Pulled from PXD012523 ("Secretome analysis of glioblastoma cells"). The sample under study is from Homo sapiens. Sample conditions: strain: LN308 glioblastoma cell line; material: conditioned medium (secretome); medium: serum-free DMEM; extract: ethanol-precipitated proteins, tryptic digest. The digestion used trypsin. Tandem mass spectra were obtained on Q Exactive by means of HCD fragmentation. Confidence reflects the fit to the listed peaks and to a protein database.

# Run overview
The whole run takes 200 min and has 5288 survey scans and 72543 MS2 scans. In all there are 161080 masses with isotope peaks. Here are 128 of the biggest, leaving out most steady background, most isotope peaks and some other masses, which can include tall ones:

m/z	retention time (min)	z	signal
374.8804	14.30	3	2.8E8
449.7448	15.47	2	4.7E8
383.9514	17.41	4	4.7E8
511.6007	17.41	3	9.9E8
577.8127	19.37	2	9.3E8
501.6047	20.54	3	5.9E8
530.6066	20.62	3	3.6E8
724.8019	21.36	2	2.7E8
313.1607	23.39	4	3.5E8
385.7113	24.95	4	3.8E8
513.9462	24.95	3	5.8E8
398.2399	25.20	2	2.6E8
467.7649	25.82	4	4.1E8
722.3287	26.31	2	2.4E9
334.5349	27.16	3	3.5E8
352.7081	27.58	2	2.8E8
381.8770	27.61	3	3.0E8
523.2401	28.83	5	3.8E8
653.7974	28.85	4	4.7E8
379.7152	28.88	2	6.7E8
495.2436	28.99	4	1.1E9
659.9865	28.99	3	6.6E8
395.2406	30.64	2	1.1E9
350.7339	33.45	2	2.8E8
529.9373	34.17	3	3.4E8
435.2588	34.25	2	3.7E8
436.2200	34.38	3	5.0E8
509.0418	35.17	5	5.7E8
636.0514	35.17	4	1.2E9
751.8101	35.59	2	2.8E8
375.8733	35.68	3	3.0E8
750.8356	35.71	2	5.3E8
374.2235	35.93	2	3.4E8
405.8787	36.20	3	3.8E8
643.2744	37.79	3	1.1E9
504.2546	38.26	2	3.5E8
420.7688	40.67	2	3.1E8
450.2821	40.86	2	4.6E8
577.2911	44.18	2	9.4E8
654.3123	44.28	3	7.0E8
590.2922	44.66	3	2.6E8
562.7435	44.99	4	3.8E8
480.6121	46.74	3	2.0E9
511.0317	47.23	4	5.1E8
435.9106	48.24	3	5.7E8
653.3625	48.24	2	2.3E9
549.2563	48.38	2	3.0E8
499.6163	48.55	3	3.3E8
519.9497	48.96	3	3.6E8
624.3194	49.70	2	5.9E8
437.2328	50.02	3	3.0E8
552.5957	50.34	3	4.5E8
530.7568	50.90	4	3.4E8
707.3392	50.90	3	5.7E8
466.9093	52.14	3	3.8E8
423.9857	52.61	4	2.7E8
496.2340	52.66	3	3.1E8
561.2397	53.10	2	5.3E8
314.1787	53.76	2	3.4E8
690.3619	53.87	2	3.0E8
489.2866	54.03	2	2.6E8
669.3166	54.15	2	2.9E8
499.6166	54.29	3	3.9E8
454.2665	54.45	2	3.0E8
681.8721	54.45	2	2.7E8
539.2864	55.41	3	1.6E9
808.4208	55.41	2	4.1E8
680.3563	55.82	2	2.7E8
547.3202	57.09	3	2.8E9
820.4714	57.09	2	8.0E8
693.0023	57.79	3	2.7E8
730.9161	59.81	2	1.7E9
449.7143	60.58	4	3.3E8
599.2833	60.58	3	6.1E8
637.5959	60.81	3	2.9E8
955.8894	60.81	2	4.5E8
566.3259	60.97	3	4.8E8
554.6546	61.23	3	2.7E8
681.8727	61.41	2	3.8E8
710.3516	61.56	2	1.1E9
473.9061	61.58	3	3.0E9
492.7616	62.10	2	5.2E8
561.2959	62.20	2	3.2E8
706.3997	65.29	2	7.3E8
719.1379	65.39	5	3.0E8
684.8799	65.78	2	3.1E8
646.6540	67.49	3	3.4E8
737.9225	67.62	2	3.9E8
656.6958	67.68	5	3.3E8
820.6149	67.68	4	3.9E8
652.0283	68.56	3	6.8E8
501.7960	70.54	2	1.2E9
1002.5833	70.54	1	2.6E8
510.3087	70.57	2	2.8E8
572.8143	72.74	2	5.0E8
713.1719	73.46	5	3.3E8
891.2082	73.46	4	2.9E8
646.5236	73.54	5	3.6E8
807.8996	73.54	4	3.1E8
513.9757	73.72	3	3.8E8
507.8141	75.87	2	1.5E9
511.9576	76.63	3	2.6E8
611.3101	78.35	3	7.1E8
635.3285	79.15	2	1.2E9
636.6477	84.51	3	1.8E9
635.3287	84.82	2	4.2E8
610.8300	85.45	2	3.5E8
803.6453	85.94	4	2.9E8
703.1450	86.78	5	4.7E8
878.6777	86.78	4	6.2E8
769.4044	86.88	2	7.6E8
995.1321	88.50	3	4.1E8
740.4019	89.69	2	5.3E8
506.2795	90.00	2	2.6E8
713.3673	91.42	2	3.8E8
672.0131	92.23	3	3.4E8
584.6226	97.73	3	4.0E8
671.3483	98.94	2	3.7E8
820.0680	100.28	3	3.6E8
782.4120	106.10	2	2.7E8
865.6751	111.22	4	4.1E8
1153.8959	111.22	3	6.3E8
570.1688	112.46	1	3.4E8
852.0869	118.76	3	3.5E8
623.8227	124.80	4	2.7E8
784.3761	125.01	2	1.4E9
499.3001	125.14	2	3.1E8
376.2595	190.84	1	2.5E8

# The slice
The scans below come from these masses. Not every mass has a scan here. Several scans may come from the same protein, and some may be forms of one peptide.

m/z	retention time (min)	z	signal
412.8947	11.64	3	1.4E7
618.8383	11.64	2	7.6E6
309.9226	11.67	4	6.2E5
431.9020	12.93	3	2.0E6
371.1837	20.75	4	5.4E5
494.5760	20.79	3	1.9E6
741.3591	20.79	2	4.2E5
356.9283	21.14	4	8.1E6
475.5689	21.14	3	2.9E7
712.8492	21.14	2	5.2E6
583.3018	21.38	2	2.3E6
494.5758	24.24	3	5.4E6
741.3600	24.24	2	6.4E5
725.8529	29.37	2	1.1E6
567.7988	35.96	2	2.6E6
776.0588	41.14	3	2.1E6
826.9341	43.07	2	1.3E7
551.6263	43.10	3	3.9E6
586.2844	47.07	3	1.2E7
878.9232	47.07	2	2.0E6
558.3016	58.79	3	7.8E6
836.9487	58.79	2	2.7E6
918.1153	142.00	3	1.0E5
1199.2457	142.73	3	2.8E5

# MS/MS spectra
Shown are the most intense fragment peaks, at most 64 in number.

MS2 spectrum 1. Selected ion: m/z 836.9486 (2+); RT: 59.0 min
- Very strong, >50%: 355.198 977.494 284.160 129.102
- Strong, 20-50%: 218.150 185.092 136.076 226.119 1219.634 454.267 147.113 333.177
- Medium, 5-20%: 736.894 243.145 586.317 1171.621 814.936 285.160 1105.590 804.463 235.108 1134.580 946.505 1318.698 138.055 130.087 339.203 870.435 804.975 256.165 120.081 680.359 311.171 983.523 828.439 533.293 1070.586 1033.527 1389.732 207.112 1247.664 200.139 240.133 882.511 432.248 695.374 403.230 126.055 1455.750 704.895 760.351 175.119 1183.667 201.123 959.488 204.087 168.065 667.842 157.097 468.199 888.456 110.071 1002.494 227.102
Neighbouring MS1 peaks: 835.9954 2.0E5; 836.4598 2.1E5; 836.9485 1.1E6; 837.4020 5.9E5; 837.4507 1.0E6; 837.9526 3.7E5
Peak assignments:
- 120.081: F immonium
- 129.102: y1-H2O
- 130.087: y1-NH3
- 147.113: y1
- 157.097: a2
- 185.092: b2
- 200.139: y2-H2O
- 201.123: y2-NH3
- 218.150: y2
- 243.145: internal NK
- 256.165: a3
- 284.160: b3
- 333.177: y3
- 355.198: b4
- 432.248: y4
- 454.267: b5
- 533.293: y5
- 680.359: y6
- 695.374: y13^2
- 828.439: precursor-NH3^2
- 959.488: y9-H2O
- 977.494: y9
- 1105.590: y10
- 1219.634: y11
- 1318.698: y12
- 1389.732: y13
- 1455.750: b14
Proposed sequence: [Delta:H(2)C(2)]-TGVAVNKPAEFTVDAK
ID confidence: highly likely, 90%

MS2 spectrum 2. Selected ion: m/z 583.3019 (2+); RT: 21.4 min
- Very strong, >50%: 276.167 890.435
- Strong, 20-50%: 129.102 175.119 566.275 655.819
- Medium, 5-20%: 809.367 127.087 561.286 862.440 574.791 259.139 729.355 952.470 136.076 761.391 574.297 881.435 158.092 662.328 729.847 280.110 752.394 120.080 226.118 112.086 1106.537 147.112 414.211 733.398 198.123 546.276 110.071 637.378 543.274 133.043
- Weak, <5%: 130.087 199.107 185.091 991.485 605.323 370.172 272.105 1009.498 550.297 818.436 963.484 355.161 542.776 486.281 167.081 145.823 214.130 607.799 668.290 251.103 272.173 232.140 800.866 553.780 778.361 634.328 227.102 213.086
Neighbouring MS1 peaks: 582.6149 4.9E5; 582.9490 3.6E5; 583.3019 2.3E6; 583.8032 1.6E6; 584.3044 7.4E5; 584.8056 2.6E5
Peak assignments:
- 112.086: R-NH3 immonium
- 120.080: F immonium
- 158.092: y1-NH3
- 175.119: y1
- 214.130: b1
- 259.139: y2-NH3
- 276.167: y2
- 414.211: b3
- 543.274: b4-H2O
- 574.297: precursor-H2O^2
- 574.791: precursor-NH3^2
- 605.323: y5
- 634.328: a5
- 662.328: b5
- 733.398: a6
- 752.394: y6
- 761.391: b6
- 862.440: a7
- 881.435: y7
- 890.435: b7
- 952.470: y8
- 963.484: a8
- 991.485: b8
Proposed sequence: [Carbamidomethyl]-RAEFTVETR
ID confidence: highly likely, 85%

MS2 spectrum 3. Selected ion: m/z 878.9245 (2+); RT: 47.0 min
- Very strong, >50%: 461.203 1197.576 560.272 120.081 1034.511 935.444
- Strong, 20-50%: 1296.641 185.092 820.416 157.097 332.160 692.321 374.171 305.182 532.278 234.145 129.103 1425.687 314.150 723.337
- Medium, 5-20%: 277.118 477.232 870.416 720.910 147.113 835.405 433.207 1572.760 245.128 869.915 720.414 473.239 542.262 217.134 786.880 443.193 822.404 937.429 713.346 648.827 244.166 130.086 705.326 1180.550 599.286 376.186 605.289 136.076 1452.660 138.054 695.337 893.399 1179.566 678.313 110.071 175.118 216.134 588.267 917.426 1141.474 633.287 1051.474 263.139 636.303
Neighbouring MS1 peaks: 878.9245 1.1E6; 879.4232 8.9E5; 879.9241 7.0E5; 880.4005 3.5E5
Peak assignments:
- 120.081: F immonium
- 129.103: y1-H2O
- 130.086: y1-NH3
- 136.076: Y immonium
- 147.113: y1
- 157.097: a2
- 185.092: b2
- 216.134: y2-H2O
- 217.134: internal PF-CO
- 234.145: y2
- 245.128: internal PF
- 263.139: internal VY
- 277.118: internal FE
- 305.182: y3
- 314.150: b3-H2O
- 332.160: b3
- 374.171: internal PFE
- 376.186: internal FEV
- 433.207: a4
- 443.193: b4-H2O
- 461.203: b4
- 473.239: internal PFEV
- 477.232: y5
- 532.278: a5
- 542.262: b5-H2O
- 560.272: b5
- 588.267: y6-NH3
- 599.286: y11^2
- 605.289: y6
- 636.303: internal PFEVY
- 648.827: y12^2
- 692.321: y7
- 695.337: a6
- 705.326: b6-H2O
- 713.346: y13^2
- 723.337: b6
- 786.880: y14^2
- 820.416: y8
- 822.404: b7
- 835.405: y15^2
- 869.915: precursor-H2O^2
- 870.416: precursor-NH3^2
- 917.426: y9-H2O
- 935.444: y9
- 937.429: b8
- 1034.511: y10
- 1179.566: y11-H2O
- 1180.550: y11-NH3
- 1197.576: y11
- 1296.641: y12
- 1425.687: y13
- 1452.660: b13
- 1572.760: y14
Proposed sequence: SPFEVYVDKSQGDASK
ID confidence: almost certain, 99%

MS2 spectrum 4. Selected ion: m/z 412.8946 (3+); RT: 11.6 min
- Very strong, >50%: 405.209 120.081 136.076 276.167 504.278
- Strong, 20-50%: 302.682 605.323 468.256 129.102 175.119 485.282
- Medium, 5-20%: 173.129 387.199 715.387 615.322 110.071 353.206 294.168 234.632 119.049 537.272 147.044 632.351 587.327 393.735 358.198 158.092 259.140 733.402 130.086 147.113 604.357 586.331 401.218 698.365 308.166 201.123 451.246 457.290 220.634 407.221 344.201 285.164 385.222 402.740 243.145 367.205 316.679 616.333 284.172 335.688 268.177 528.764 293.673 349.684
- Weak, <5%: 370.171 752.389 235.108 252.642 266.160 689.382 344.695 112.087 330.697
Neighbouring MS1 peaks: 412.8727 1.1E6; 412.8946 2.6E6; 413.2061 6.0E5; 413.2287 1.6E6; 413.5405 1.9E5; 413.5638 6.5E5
Against scan 2, this peptide measures about 71.07 Da heavier. The peaks in common include that scan's y1, y2, y5 and y6. Moved by the same mass: that scan's b3 to 485.282 (b4 here), b5 to 733.402 (b6 here).
Peak assignments:
- 112.087: R-NH3 immonium
- 120.081: F immonium
- 158.092: y1-NH3
- 173.129: internal TV-CO
- 175.119: y1
- 201.123: internal TV
- 234.632: b4-NH3^2
- 243.145: b4^2
- 252.642: y4^2
- 259.140: y2-NH3
- 268.177: b2-NH3
- 276.167: y2
- 308.166: b5-NH3^2
- 316.679: b5^2
- 358.198: b6-H2O^2
- 367.205: b6^2
- 387.199: y3-H2O
- 405.209: y3
- 407.221: precursor-NH3^3
- 457.290: a4
- 468.256: b4-NH3
- 485.282: b4
- 504.278: y4
- 604.357: a5
- 605.323: y5
- 615.322: b5-NH3
- 632.351: b5
- 715.387: b6-H2O
- 733.402: b6
- 752.389: y6
Proposed sequence: KRAEFTVETR
ID confidence: almost certain, 99%

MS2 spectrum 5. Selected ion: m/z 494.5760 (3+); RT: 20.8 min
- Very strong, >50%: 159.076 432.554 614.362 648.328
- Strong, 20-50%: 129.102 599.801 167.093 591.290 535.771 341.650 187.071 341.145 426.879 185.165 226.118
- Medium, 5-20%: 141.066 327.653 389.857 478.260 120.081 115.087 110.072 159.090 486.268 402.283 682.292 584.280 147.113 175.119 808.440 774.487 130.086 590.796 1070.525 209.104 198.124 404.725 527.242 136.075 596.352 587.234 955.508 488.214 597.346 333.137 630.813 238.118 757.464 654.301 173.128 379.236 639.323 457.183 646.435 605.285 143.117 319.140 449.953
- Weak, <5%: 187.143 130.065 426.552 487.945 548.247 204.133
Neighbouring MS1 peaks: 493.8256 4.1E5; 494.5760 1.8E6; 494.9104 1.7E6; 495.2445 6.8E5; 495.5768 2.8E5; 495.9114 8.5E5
Peak assignments:
- 110.072: H immonium
- 120.081: F immonium
- 129.102: y1-H2O
- 130.086: y1-NH3
- 147.113: y1
- 159.076: a2
- 187.071: b2
- 198.124: internal PQ-CO
- 226.118: internal PQ
- 341.145: internal PQD
- 402.283: y3
- 404.725: y6^2
- 432.554: y10^3
- 457.183: internal DFH[Carbamidomethyl]
- 478.260: y7^2
- 488.214: internal PQDF
- 535.771: y8^2
- 590.796: y9-H2O^2
- 591.290: y9-NH3^2
- 596.352: y5-H2O
- 599.801: y9^2
- 614.362: y5
- 639.323: y10-H2O^2
- 648.328: y10^2
- 682.292: internal PQDFH[Carbamidomethyl]
- 808.440: y6
- 955.508: y7
Proposed sequence: DAPQDFH[Carbamidomethyl]PDRVK
ID confidence: highly likely, 90%

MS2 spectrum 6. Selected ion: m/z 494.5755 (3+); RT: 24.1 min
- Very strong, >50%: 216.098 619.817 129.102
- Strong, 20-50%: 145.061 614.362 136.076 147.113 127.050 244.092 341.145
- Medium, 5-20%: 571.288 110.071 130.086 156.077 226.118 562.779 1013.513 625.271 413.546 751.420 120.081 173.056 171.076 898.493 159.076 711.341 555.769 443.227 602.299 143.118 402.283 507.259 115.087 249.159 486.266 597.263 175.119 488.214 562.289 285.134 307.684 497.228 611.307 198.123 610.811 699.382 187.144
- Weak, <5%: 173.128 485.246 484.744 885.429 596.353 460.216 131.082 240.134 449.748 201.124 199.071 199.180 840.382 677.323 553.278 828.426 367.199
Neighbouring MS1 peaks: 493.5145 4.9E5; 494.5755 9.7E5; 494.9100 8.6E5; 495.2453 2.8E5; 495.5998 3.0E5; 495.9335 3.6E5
Same precursor as scan 5, but 3 min later. A modification may sit on another residue here, which would move the fragments between the two sites. Recurring here: that scan's y1, y3 and y5.
Peak assignments:
- 110.071: H immonium
- 120.081: F immonium
- 129.102: y1-H2O
- 130.086: y1-NH3
- 145.061: a1
- 147.113: y1
- 173.056: b1
- 198.123: internal PQ-CO
- 216.098: a2
- 226.118: internal PQ
- 244.092: b2
- 285.134: internal FH
- 307.684: y5^2
- 341.145: b3
- 402.283: y3
- 413.546: y10^3
- 449.748: y7^2
- 488.214: internal PQDF
- 507.259: y8^2
- 562.289: y9-H2O^2
- 562.779: y9-NH3^2
- 571.288: y9^2
- 596.353: y5-H2O
- 610.811: y10-H2O^2
- 611.307: y10-NH3^2
- 614.362: y5
- 619.817: y10^2
- 625.271: internal PQDFH
- 751.420: y6
- 898.493: y7
- 1013.513: y8
Proposed sequence: [Carbamidomethyl]-DAPQDFHPDRVK
ID confidence: highly likely, 85%

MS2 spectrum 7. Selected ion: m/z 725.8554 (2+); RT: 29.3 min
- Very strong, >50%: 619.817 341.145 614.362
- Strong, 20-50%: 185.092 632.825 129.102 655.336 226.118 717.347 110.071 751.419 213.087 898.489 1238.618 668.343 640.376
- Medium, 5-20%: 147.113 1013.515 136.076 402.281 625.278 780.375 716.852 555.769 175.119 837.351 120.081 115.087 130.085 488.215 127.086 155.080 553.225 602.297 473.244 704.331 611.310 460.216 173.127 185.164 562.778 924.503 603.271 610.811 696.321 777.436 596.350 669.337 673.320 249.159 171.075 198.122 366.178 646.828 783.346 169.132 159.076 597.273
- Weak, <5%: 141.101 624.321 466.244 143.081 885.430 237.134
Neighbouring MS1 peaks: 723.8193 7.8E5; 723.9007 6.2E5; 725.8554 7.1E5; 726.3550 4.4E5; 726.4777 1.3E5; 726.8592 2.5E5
Against scan 6, the neutral mass is about 31.01 Da lighter. Recurring here: that scan's y1, y3, y5, y6, y7, y8 and y10^2. Moved by the same mass: scan 6's b2 to 213.087.
Peak assignments:
- 110.071: H immonium
- 120.081: F immonium
- 129.102: y1-H2O
- 130.085: y1-NH3
- 147.113: y1
- 185.092: a2
- 198.122: internal PQ-CO
- 213.087: b2
- 226.118: internal PQ
- 341.145: internal PQD
- 402.281: y3
- 488.215: internal PQDF
- 553.225: b5
- 562.778: y9-NH3^2
- 596.350: y5-H2O
- 603.271: b10^2
- 610.811: y10-H2O^2
- 611.310: y10-H2O^2 M+1
- 614.362: y5
- 619.817: y10^2
- 646.828: y11-NH3^2
- 655.336: y11^2
- 716.852: precursor-H2O^2
- 717.347: precursor-NH3^2
- 751.419: y6
- 837.351: b7
- 898.489: y7
- 1013.515: y8
- 1238.618: y10
Proposed sequence: [Delta:H(2)C(2)]-DAPQDFHPDRVK
ID confidence: highly likely, 85%

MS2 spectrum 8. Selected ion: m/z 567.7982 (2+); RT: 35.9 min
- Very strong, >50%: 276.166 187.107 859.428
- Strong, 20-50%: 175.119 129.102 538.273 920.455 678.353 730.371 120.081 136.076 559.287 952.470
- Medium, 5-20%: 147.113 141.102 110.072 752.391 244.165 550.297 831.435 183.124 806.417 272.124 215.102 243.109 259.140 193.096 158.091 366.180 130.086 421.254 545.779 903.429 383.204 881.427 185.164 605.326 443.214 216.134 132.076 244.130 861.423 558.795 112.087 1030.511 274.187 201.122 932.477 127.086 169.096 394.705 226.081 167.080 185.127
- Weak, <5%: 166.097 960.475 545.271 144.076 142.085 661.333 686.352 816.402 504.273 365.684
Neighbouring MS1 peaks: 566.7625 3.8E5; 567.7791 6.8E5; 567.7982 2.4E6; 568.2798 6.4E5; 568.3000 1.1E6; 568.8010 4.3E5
Relative to scan 2, this peptide measures about 31.01 Da lighter. Shared peaks include scan 2's y1, y2, y5, y6, y7 and y8. Moved by the same mass: scan 2's b1 to 183.124, b3 to 383.204, b7 to 859.428, b8 to 960.475.
Peak assignments:
- 112.087: R-NH3 immonium
- 120.081: F immonium
- 158.091: y1-NH3
- 175.119: y1
- 183.124: b1
- 244.130: y4-NH3^2
- 259.140: y2-NH3
- 276.166: y2
- 366.180: b3-NH3
- 383.204: b3
- 504.273: y4
- 558.795: precursor-H2O^2
- 559.287: precursor-NH3^2
- 605.326: y5
- 752.391: y6
- 831.435: a7
- 859.428: b7
- 881.427: y7
- 932.477: a8
- 952.470: y8
- 960.475: b8
Proposed sequence: [Delta:H(2)C(2)]-RAEFTVETR
ID confidence: highly likely, 90%

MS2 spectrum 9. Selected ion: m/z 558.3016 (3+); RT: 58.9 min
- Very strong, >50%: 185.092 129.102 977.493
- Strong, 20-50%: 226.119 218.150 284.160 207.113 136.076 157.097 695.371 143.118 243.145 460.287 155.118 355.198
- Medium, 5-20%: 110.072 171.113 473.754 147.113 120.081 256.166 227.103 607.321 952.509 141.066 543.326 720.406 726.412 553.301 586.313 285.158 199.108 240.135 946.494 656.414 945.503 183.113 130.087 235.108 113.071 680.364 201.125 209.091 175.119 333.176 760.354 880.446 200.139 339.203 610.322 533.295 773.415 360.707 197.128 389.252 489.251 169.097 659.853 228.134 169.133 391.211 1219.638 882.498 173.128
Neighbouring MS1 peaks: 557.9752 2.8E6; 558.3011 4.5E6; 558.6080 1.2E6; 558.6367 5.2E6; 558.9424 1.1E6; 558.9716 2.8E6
The same neutral mass as scan 1, in a different charge state and at about the same time. Recurring here: scan 1's y1, y2, y3, y5, y6, y9, y11 and y13^2.
Peak assignments:
- 120.081: F immonium
- 129.102: y1-H2O
- 130.087: y1-NH3
- 143.118: internal VA-CO
- 147.113: y1
- 157.097: a2
- 169.097: internal PA
- 171.113: internal VA
- 185.092: b2
- 200.139: y2-H2O
- 201.125: y2-NH3
- 218.150: y2
- 228.134: internal GVA
- 243.145: internal NK
- 256.166: a3
- 284.160: b3
- 285.158: internal AVN
- 333.176: y3
- 355.198: b4
- 489.251: y9^2
- 533.295: y5
- 553.301: y10^2
- 610.322: y11^2
- 659.853: y12^2
- 680.364: y6
- 695.371: y13^2
- 773.415: y15^2
- 880.446: y8
- 977.493: y9
- 1219.638: y11
Proposed sequence: [Delta:H(2)C(2)]-TGVAVNKPAEFTVDAK
ID confidence: highly likely, 85%

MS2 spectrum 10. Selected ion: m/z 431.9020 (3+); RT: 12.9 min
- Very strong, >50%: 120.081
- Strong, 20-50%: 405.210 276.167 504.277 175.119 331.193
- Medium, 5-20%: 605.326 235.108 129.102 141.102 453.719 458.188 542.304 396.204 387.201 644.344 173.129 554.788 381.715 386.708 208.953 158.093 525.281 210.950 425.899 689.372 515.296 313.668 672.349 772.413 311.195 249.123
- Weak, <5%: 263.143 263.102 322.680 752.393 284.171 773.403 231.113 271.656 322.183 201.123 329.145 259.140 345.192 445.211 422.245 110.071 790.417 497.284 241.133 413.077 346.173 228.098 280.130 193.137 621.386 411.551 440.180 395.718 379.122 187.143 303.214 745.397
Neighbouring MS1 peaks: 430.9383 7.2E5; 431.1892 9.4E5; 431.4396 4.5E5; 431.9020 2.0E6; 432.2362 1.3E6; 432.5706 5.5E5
Against scan 4, this peptide measures about 57.02 Da heavier. The peaks in common include scan 4's y1, y2, y3, y4, y5 and y6. Moved by the same mass, divided by the ion's charge: scan 4's b4 to 542.304, b4^2 to 271.656, b5 to 689.372, b5^2 to 345.192, b6 to 790.417.
Peak assignments:
- 120.081: F immonium
- 158.093: y1-NH3
- 173.129: internal TV-CO
- 175.119: y1
- 201.123: internal TV
- 231.113: internal FT-H2O
- 249.123: internal FT
- 259.140: y2-NH3
- 263.143: b4-NH3^2
- 271.656: b4^2
- 276.167: y2
- 345.192: b5^2
- 386.708: b6-H2O^2
- 387.201: y3-H2O
- 405.210: y3
- 425.899: precursor-H2O^3
- 504.277: y4
- 525.281: b4-NH3
- 542.304: b4
- 554.788: y9^2
- 605.326: y5
- 672.349: b5-NH3
- 689.372: b5
- 752.393: y6
- 772.413: b6-H2O
- 790.417: b6
Proposed sequence: [Carbamidomethyl]-KRAEFTVETR
ID confidence: more likely than not, 80%

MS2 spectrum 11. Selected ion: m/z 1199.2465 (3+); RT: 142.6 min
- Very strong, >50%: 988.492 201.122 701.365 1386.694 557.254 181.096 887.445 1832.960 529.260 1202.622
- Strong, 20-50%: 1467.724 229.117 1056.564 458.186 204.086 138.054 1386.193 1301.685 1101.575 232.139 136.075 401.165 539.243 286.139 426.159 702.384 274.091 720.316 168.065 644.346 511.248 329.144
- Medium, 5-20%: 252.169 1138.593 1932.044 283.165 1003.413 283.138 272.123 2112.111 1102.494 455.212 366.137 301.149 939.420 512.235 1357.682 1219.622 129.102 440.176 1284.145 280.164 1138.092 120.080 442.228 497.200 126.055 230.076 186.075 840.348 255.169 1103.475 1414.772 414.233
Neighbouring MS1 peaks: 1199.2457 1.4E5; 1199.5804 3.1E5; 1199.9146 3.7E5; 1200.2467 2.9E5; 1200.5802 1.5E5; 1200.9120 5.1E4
Peak assignments: nothing assigned
Proposed sequence: unidentified

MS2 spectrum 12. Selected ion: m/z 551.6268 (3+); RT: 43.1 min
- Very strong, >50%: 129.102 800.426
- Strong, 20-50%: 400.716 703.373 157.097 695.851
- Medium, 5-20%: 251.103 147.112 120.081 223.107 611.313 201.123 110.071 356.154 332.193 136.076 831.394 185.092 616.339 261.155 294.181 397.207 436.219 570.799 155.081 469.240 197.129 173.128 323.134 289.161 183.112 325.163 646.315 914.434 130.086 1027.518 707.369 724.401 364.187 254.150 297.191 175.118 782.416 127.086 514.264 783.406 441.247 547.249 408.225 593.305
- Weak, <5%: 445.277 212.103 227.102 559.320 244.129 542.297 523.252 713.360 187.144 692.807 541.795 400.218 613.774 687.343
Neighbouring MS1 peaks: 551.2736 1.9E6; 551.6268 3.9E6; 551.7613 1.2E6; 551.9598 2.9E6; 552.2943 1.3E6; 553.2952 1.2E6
Peak assignments:
- 129.102: y1-H2O
- 130.086: y1-NH3
- 147.112: y1
- 173.128: a2
- 183.112: b2-H2O
- 201.123: b2
- 212.103: internal GPG
- 244.129: y2-NH3
- 254.150: b3-H2O
- 261.155: y2
- 332.193: y3
- 356.154: internal PSGN
- 397.207: internal PGLE
- 400.218: b4
- 400.716: y8^2
- 445.277: y4
- 469.240: internal PSGNI
- 542.297: y5-NH3
- 559.320: y5
- 593.305: b7-H2O
- 611.313: b7
- 616.339: y6
- 703.373: y7
- 707.369: b8-NH3
- 724.401: b8
- 782.416: y8-H2O
- 783.406: y8-NH3
- 800.426: y8
Proposed sequence: VTAQGPGLEPSGNIANK
ID confidence: almost certain, 99%

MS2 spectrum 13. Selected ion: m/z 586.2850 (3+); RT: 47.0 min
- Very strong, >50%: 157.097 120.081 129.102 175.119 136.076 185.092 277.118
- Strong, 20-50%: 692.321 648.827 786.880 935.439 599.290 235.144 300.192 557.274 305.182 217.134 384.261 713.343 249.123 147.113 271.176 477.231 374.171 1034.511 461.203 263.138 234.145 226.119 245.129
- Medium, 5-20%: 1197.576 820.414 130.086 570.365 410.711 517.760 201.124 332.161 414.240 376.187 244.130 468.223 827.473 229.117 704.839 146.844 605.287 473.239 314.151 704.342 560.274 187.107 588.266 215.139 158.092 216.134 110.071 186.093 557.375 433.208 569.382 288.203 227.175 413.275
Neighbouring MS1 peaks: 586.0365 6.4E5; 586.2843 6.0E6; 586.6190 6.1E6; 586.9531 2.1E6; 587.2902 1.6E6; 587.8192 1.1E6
The same neutral mass as scan 3, at another charge and at about the same time. Shared peaks include that scan's y8, y9, y10, y11, y11^2, y12^2, y13^2 and y14^2.
Peak assignments:
- 120.081: F immonium
- 129.102: y1-H2O
- 130.086: y1-NH3
- 136.076: Y immonium
- 147.113: y1
- 157.097: a2
- 185.092: b2
- 201.124: internal EV-CO
- 216.134: y2-H2O
- 217.134: internal PF-CO
- 229.117: internal EV
- 234.145: y2
- 235.144: internal VY-CO
- 244.130: internal DK
- 245.129: internal PF
- 249.123: internal FE-CO
- 263.138: internal VY
- 277.118: internal FE
- 305.182: y3
- 314.151: b3-H2O
- 332.161: b3
- 374.171: internal PFE
- 376.187: internal FEV
- 410.711: y8^2
- 433.208: a4
- 461.203: b4
- 468.223: y9^2
- 473.239: internal PFEV
- 477.231: y5
- 517.760: y10^2
- 557.274: y15^3
- 560.274: b5
- 588.266: y6-NH3
- 599.290: y11^2
- 605.287: y6
- 648.827: y12^2
- 692.321: y7
- 704.342: y13-H2O^2
- 704.839: y13-NH3^2
- 713.343: y13^2
- 786.880: y14^2
- 820.414: y8
- 935.439: y9
- 1034.511: y10
- 1197.576: y11
Proposed sequence: SPFEVYVDKSQGDASK
ID confidence: almost certain, 99%

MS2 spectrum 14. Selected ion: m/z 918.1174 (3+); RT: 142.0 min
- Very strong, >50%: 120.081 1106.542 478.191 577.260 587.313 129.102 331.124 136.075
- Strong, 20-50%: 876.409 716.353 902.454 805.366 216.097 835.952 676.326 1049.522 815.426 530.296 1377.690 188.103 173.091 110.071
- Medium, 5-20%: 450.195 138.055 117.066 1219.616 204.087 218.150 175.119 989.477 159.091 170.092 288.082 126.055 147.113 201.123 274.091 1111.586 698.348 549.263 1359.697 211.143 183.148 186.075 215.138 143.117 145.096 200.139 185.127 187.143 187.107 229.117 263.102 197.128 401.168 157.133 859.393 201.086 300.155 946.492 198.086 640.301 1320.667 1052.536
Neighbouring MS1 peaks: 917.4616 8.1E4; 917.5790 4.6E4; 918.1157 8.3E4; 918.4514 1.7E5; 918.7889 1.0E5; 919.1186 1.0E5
Peak assignments:
- 117.066: a1
- 120.081: F immonium
- 129.102: y1-H2O
- 147.113: y1
- 157.133: internal AI-CO
- 173.091: internal EA-CO
- 185.127: internal AI
- 187.107: internal SV
- 187.143: internal TL-CO
- 188.103: a2
- 197.128: internal TL-H2O
- 198.086: b2-H2O
- 200.139: y2-H2O
- 201.086: internal EA
- 201.123: y2-NH3
- 215.138: internal TL
- 216.097: b2
- 218.150: y2
- 229.117: internal VE
- 263.102: internal DF
- 288.082: internal GDD
- 300.155: internal VEA
- 331.124: b3
- 401.168: internal IGDD
- 450.195: a4
- 478.191: b4
- 530.296: y5
- 549.263: a5
- 577.260: b5
- 587.313: y6
- 676.326: b6
- 698.348: y7-H2O
- 716.353: y7
- 805.366: b7
- 815.426: y8
- 876.409: b8
- 902.454: y9
- 989.477: b9
- 1049.522: y10
- 1106.542: y11
- 1219.616: y12
- 1320.667: y13
- 1359.697: y14-H2O
- 1377.690: y14
Proposed sequence: [Carbamidomethyl]-SADFVVEAIGDDVGTLGFSVEGPSQAK
ID confidence: more likely than not, 75%

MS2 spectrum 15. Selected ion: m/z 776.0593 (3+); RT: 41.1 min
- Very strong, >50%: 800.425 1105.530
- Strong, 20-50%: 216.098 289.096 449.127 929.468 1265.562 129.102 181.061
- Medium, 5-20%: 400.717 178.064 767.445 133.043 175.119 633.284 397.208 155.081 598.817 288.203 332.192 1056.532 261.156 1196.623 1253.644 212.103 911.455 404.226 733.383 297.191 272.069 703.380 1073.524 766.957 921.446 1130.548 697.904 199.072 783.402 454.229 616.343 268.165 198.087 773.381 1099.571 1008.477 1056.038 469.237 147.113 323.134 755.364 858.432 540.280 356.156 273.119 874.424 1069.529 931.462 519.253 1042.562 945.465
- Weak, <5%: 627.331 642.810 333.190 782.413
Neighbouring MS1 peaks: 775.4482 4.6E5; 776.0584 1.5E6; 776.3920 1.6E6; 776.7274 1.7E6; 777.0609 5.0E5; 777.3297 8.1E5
Against scan 12, this peptide measures about 673.30 Da heavier. Recurring here: scan 12's y1, y2, y3, y6, y7, y8 and y8^2. Shifted by that mass: scan 12's b2 to 874.424 (b9 here), b4 to 1073.524 (b11 here).
Peak assignments:
- 129.102: y1-H2O
- 147.113: y1
- 155.081: internal GP
- 198.087: b2-H2O
- 199.072: b2-NH3
- 212.103: internal GPG
- 216.098: b2
- 261.156: y2
- 268.165: internal PGL
- 273.119: b3
- 332.192: y3
- 356.156: internal PSGN
- 397.208: internal PGLE
- 400.717: y8^2
- 469.237: internal PSGNI
- 540.280: internal PSGNIA
- 598.817: y12^2
- 616.343: y6
- 627.331: y13^2
- 642.810: b14^2
- 703.380: y7
- 755.364: b8-H2O
- 773.381: b8
- 782.413: y8-H2O
- 783.402: y8-NH3
- 800.425: y8
- 874.424: b9
- 911.455: y9-H2O
- 929.468: y9
- 945.465: b10
- 1042.562: y10
- 1056.038: y22^2
- 1056.532: y22^2 M+1
- 1073.524: b11
- 1099.571: y11
- 1130.548: b12
- 1196.623: y12
- 1253.644: y13
Proposed sequence: SQGDASKVTAQGPGLEPSGNIANK
ID confidence: almost certain, 99%

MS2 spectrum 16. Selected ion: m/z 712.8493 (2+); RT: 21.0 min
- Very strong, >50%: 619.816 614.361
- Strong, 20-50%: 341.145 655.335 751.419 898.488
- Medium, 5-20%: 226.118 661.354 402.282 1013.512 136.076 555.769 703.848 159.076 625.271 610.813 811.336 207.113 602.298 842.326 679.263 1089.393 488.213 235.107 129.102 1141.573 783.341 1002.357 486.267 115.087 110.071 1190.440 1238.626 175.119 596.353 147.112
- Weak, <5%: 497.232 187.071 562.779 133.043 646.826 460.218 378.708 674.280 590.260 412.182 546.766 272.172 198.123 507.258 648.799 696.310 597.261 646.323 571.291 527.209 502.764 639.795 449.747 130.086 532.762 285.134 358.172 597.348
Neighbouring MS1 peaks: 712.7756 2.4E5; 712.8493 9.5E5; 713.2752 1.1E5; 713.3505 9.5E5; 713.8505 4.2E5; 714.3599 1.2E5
Relative to scan 6, the neutral mass is about 57.02 Da lighter. Shared peaks include that scan's y5, y6, y7, y7^2, y8, y8^2, y9^2 and y10^2. Moved by the same mass: that scan's b2 to 187.071.
Peak assignments:
- 110.071: H immonium
- 129.102: y1-H2O
- 130.086: y1-NH3
- 147.112: y1
- 159.076: a2
- 187.071: b2
- 198.123: internal PQ-CO
- 226.118: internal PQ
- 285.134: internal FH
- 341.145: internal PQD
- 402.282: y3
- 412.182: b4
- 449.747: y7^2
- 488.213: internal PQDF
- 507.258: y8^2
- 527.209: b5
- 562.779: y9-NH3^2
- 571.291: y9^2
- 590.260: b10^2
- 596.353: y5-H2O
- 610.813: y10-H2O^2
- 614.361: y5
- 619.816: y10^2
- 625.271: internal PQDFH
- 639.795: b11^2
- 646.323: y11-H2O^2
- 646.826: y11-NH3^2
- 655.335: y11^2
- 674.280: b6
- 703.848: precursor-H2O^2
- 751.419: y6
- 783.341: a7
- 811.336: b7
- 898.488: y7
- 1013.512: y8
- 1141.573: y9
- 1238.626: y10
Proposed sequence: DAPQDFHPDRVK
ID confidence: almost certain, 99%

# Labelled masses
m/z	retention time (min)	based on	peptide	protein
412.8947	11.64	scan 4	KRAEFTVETR	FLNA
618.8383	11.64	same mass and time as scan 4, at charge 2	KRAEFTVETR	FLNA
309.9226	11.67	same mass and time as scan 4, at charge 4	KRAEFTVETR	FLNA
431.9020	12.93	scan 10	[Carbamidomethyl]-KRAEFTVETR (uncertain)	FLNA, if the peptide is right
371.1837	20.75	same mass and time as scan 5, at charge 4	DAPQDFH[Carbamidomethyl]PDRVK	FLNA
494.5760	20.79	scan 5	DAPQDFH[Carbamidomethyl]PDRVK	FLNA
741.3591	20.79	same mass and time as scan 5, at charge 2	DAPQDFH[Carbamidomethyl]PDRVK	FLNA
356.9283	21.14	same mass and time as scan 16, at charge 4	DAPQDFHPDRVK	FLNA
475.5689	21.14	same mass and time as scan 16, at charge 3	DAPQDFHPDRVK	FLNA
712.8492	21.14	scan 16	DAPQDFHPDRVK	FLNA
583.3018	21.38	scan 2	[Carbamidomethyl]-RAEFTVETR	FLNA
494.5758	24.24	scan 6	[Carbamidomethyl]-DAPQDFHPDRVK	FLNA
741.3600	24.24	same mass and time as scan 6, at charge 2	[Carbamidomethyl]-DAPQDFHPDRVK	FLNA
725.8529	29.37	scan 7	[Delta:H(2)C(2)]-DAPQDFHPDRVK	FLNA
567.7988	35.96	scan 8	[Delta:H(2)C(2)]-RAEFTVETR	FLNA
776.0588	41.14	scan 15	SQGDASKVTAQGPGLEPSGNIANK	FLNA
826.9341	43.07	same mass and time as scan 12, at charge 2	VTAQGPGLEPSGNIANK	FLNA
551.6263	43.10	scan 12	VTAQGPGLEPSGNIANK	FLNA
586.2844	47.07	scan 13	SPFEVYVDKSQGDASK	FLNA
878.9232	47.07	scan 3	SPFEVYVDKSQGDASK	FLNA
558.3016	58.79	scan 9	[Delta:H(2)C(2)]-TGVAVNKPAEFTVDAK	FLNA
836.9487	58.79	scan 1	[Delta:H(2)C(2)]-TGVAVNKPAEFTVDAK	FLNA
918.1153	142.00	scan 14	[Carbamidomethyl]-SADFVVEAIGDDVGTLGFSVEGPSQAK (uncertain)	FLNA, if the peptide is right
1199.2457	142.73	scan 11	unknown	-

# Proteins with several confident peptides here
- Scans 1, 2, 3, 4, 5, 6, 7, 8, 9, 12, 13, 15 and 16: 7 peptides of Filamin-A (FLNA, P21333). These scans cover residues 300-309, 368-400, 665-676 and 685-700 of its 2647 residues. Scans 10 and 14 may belong here too.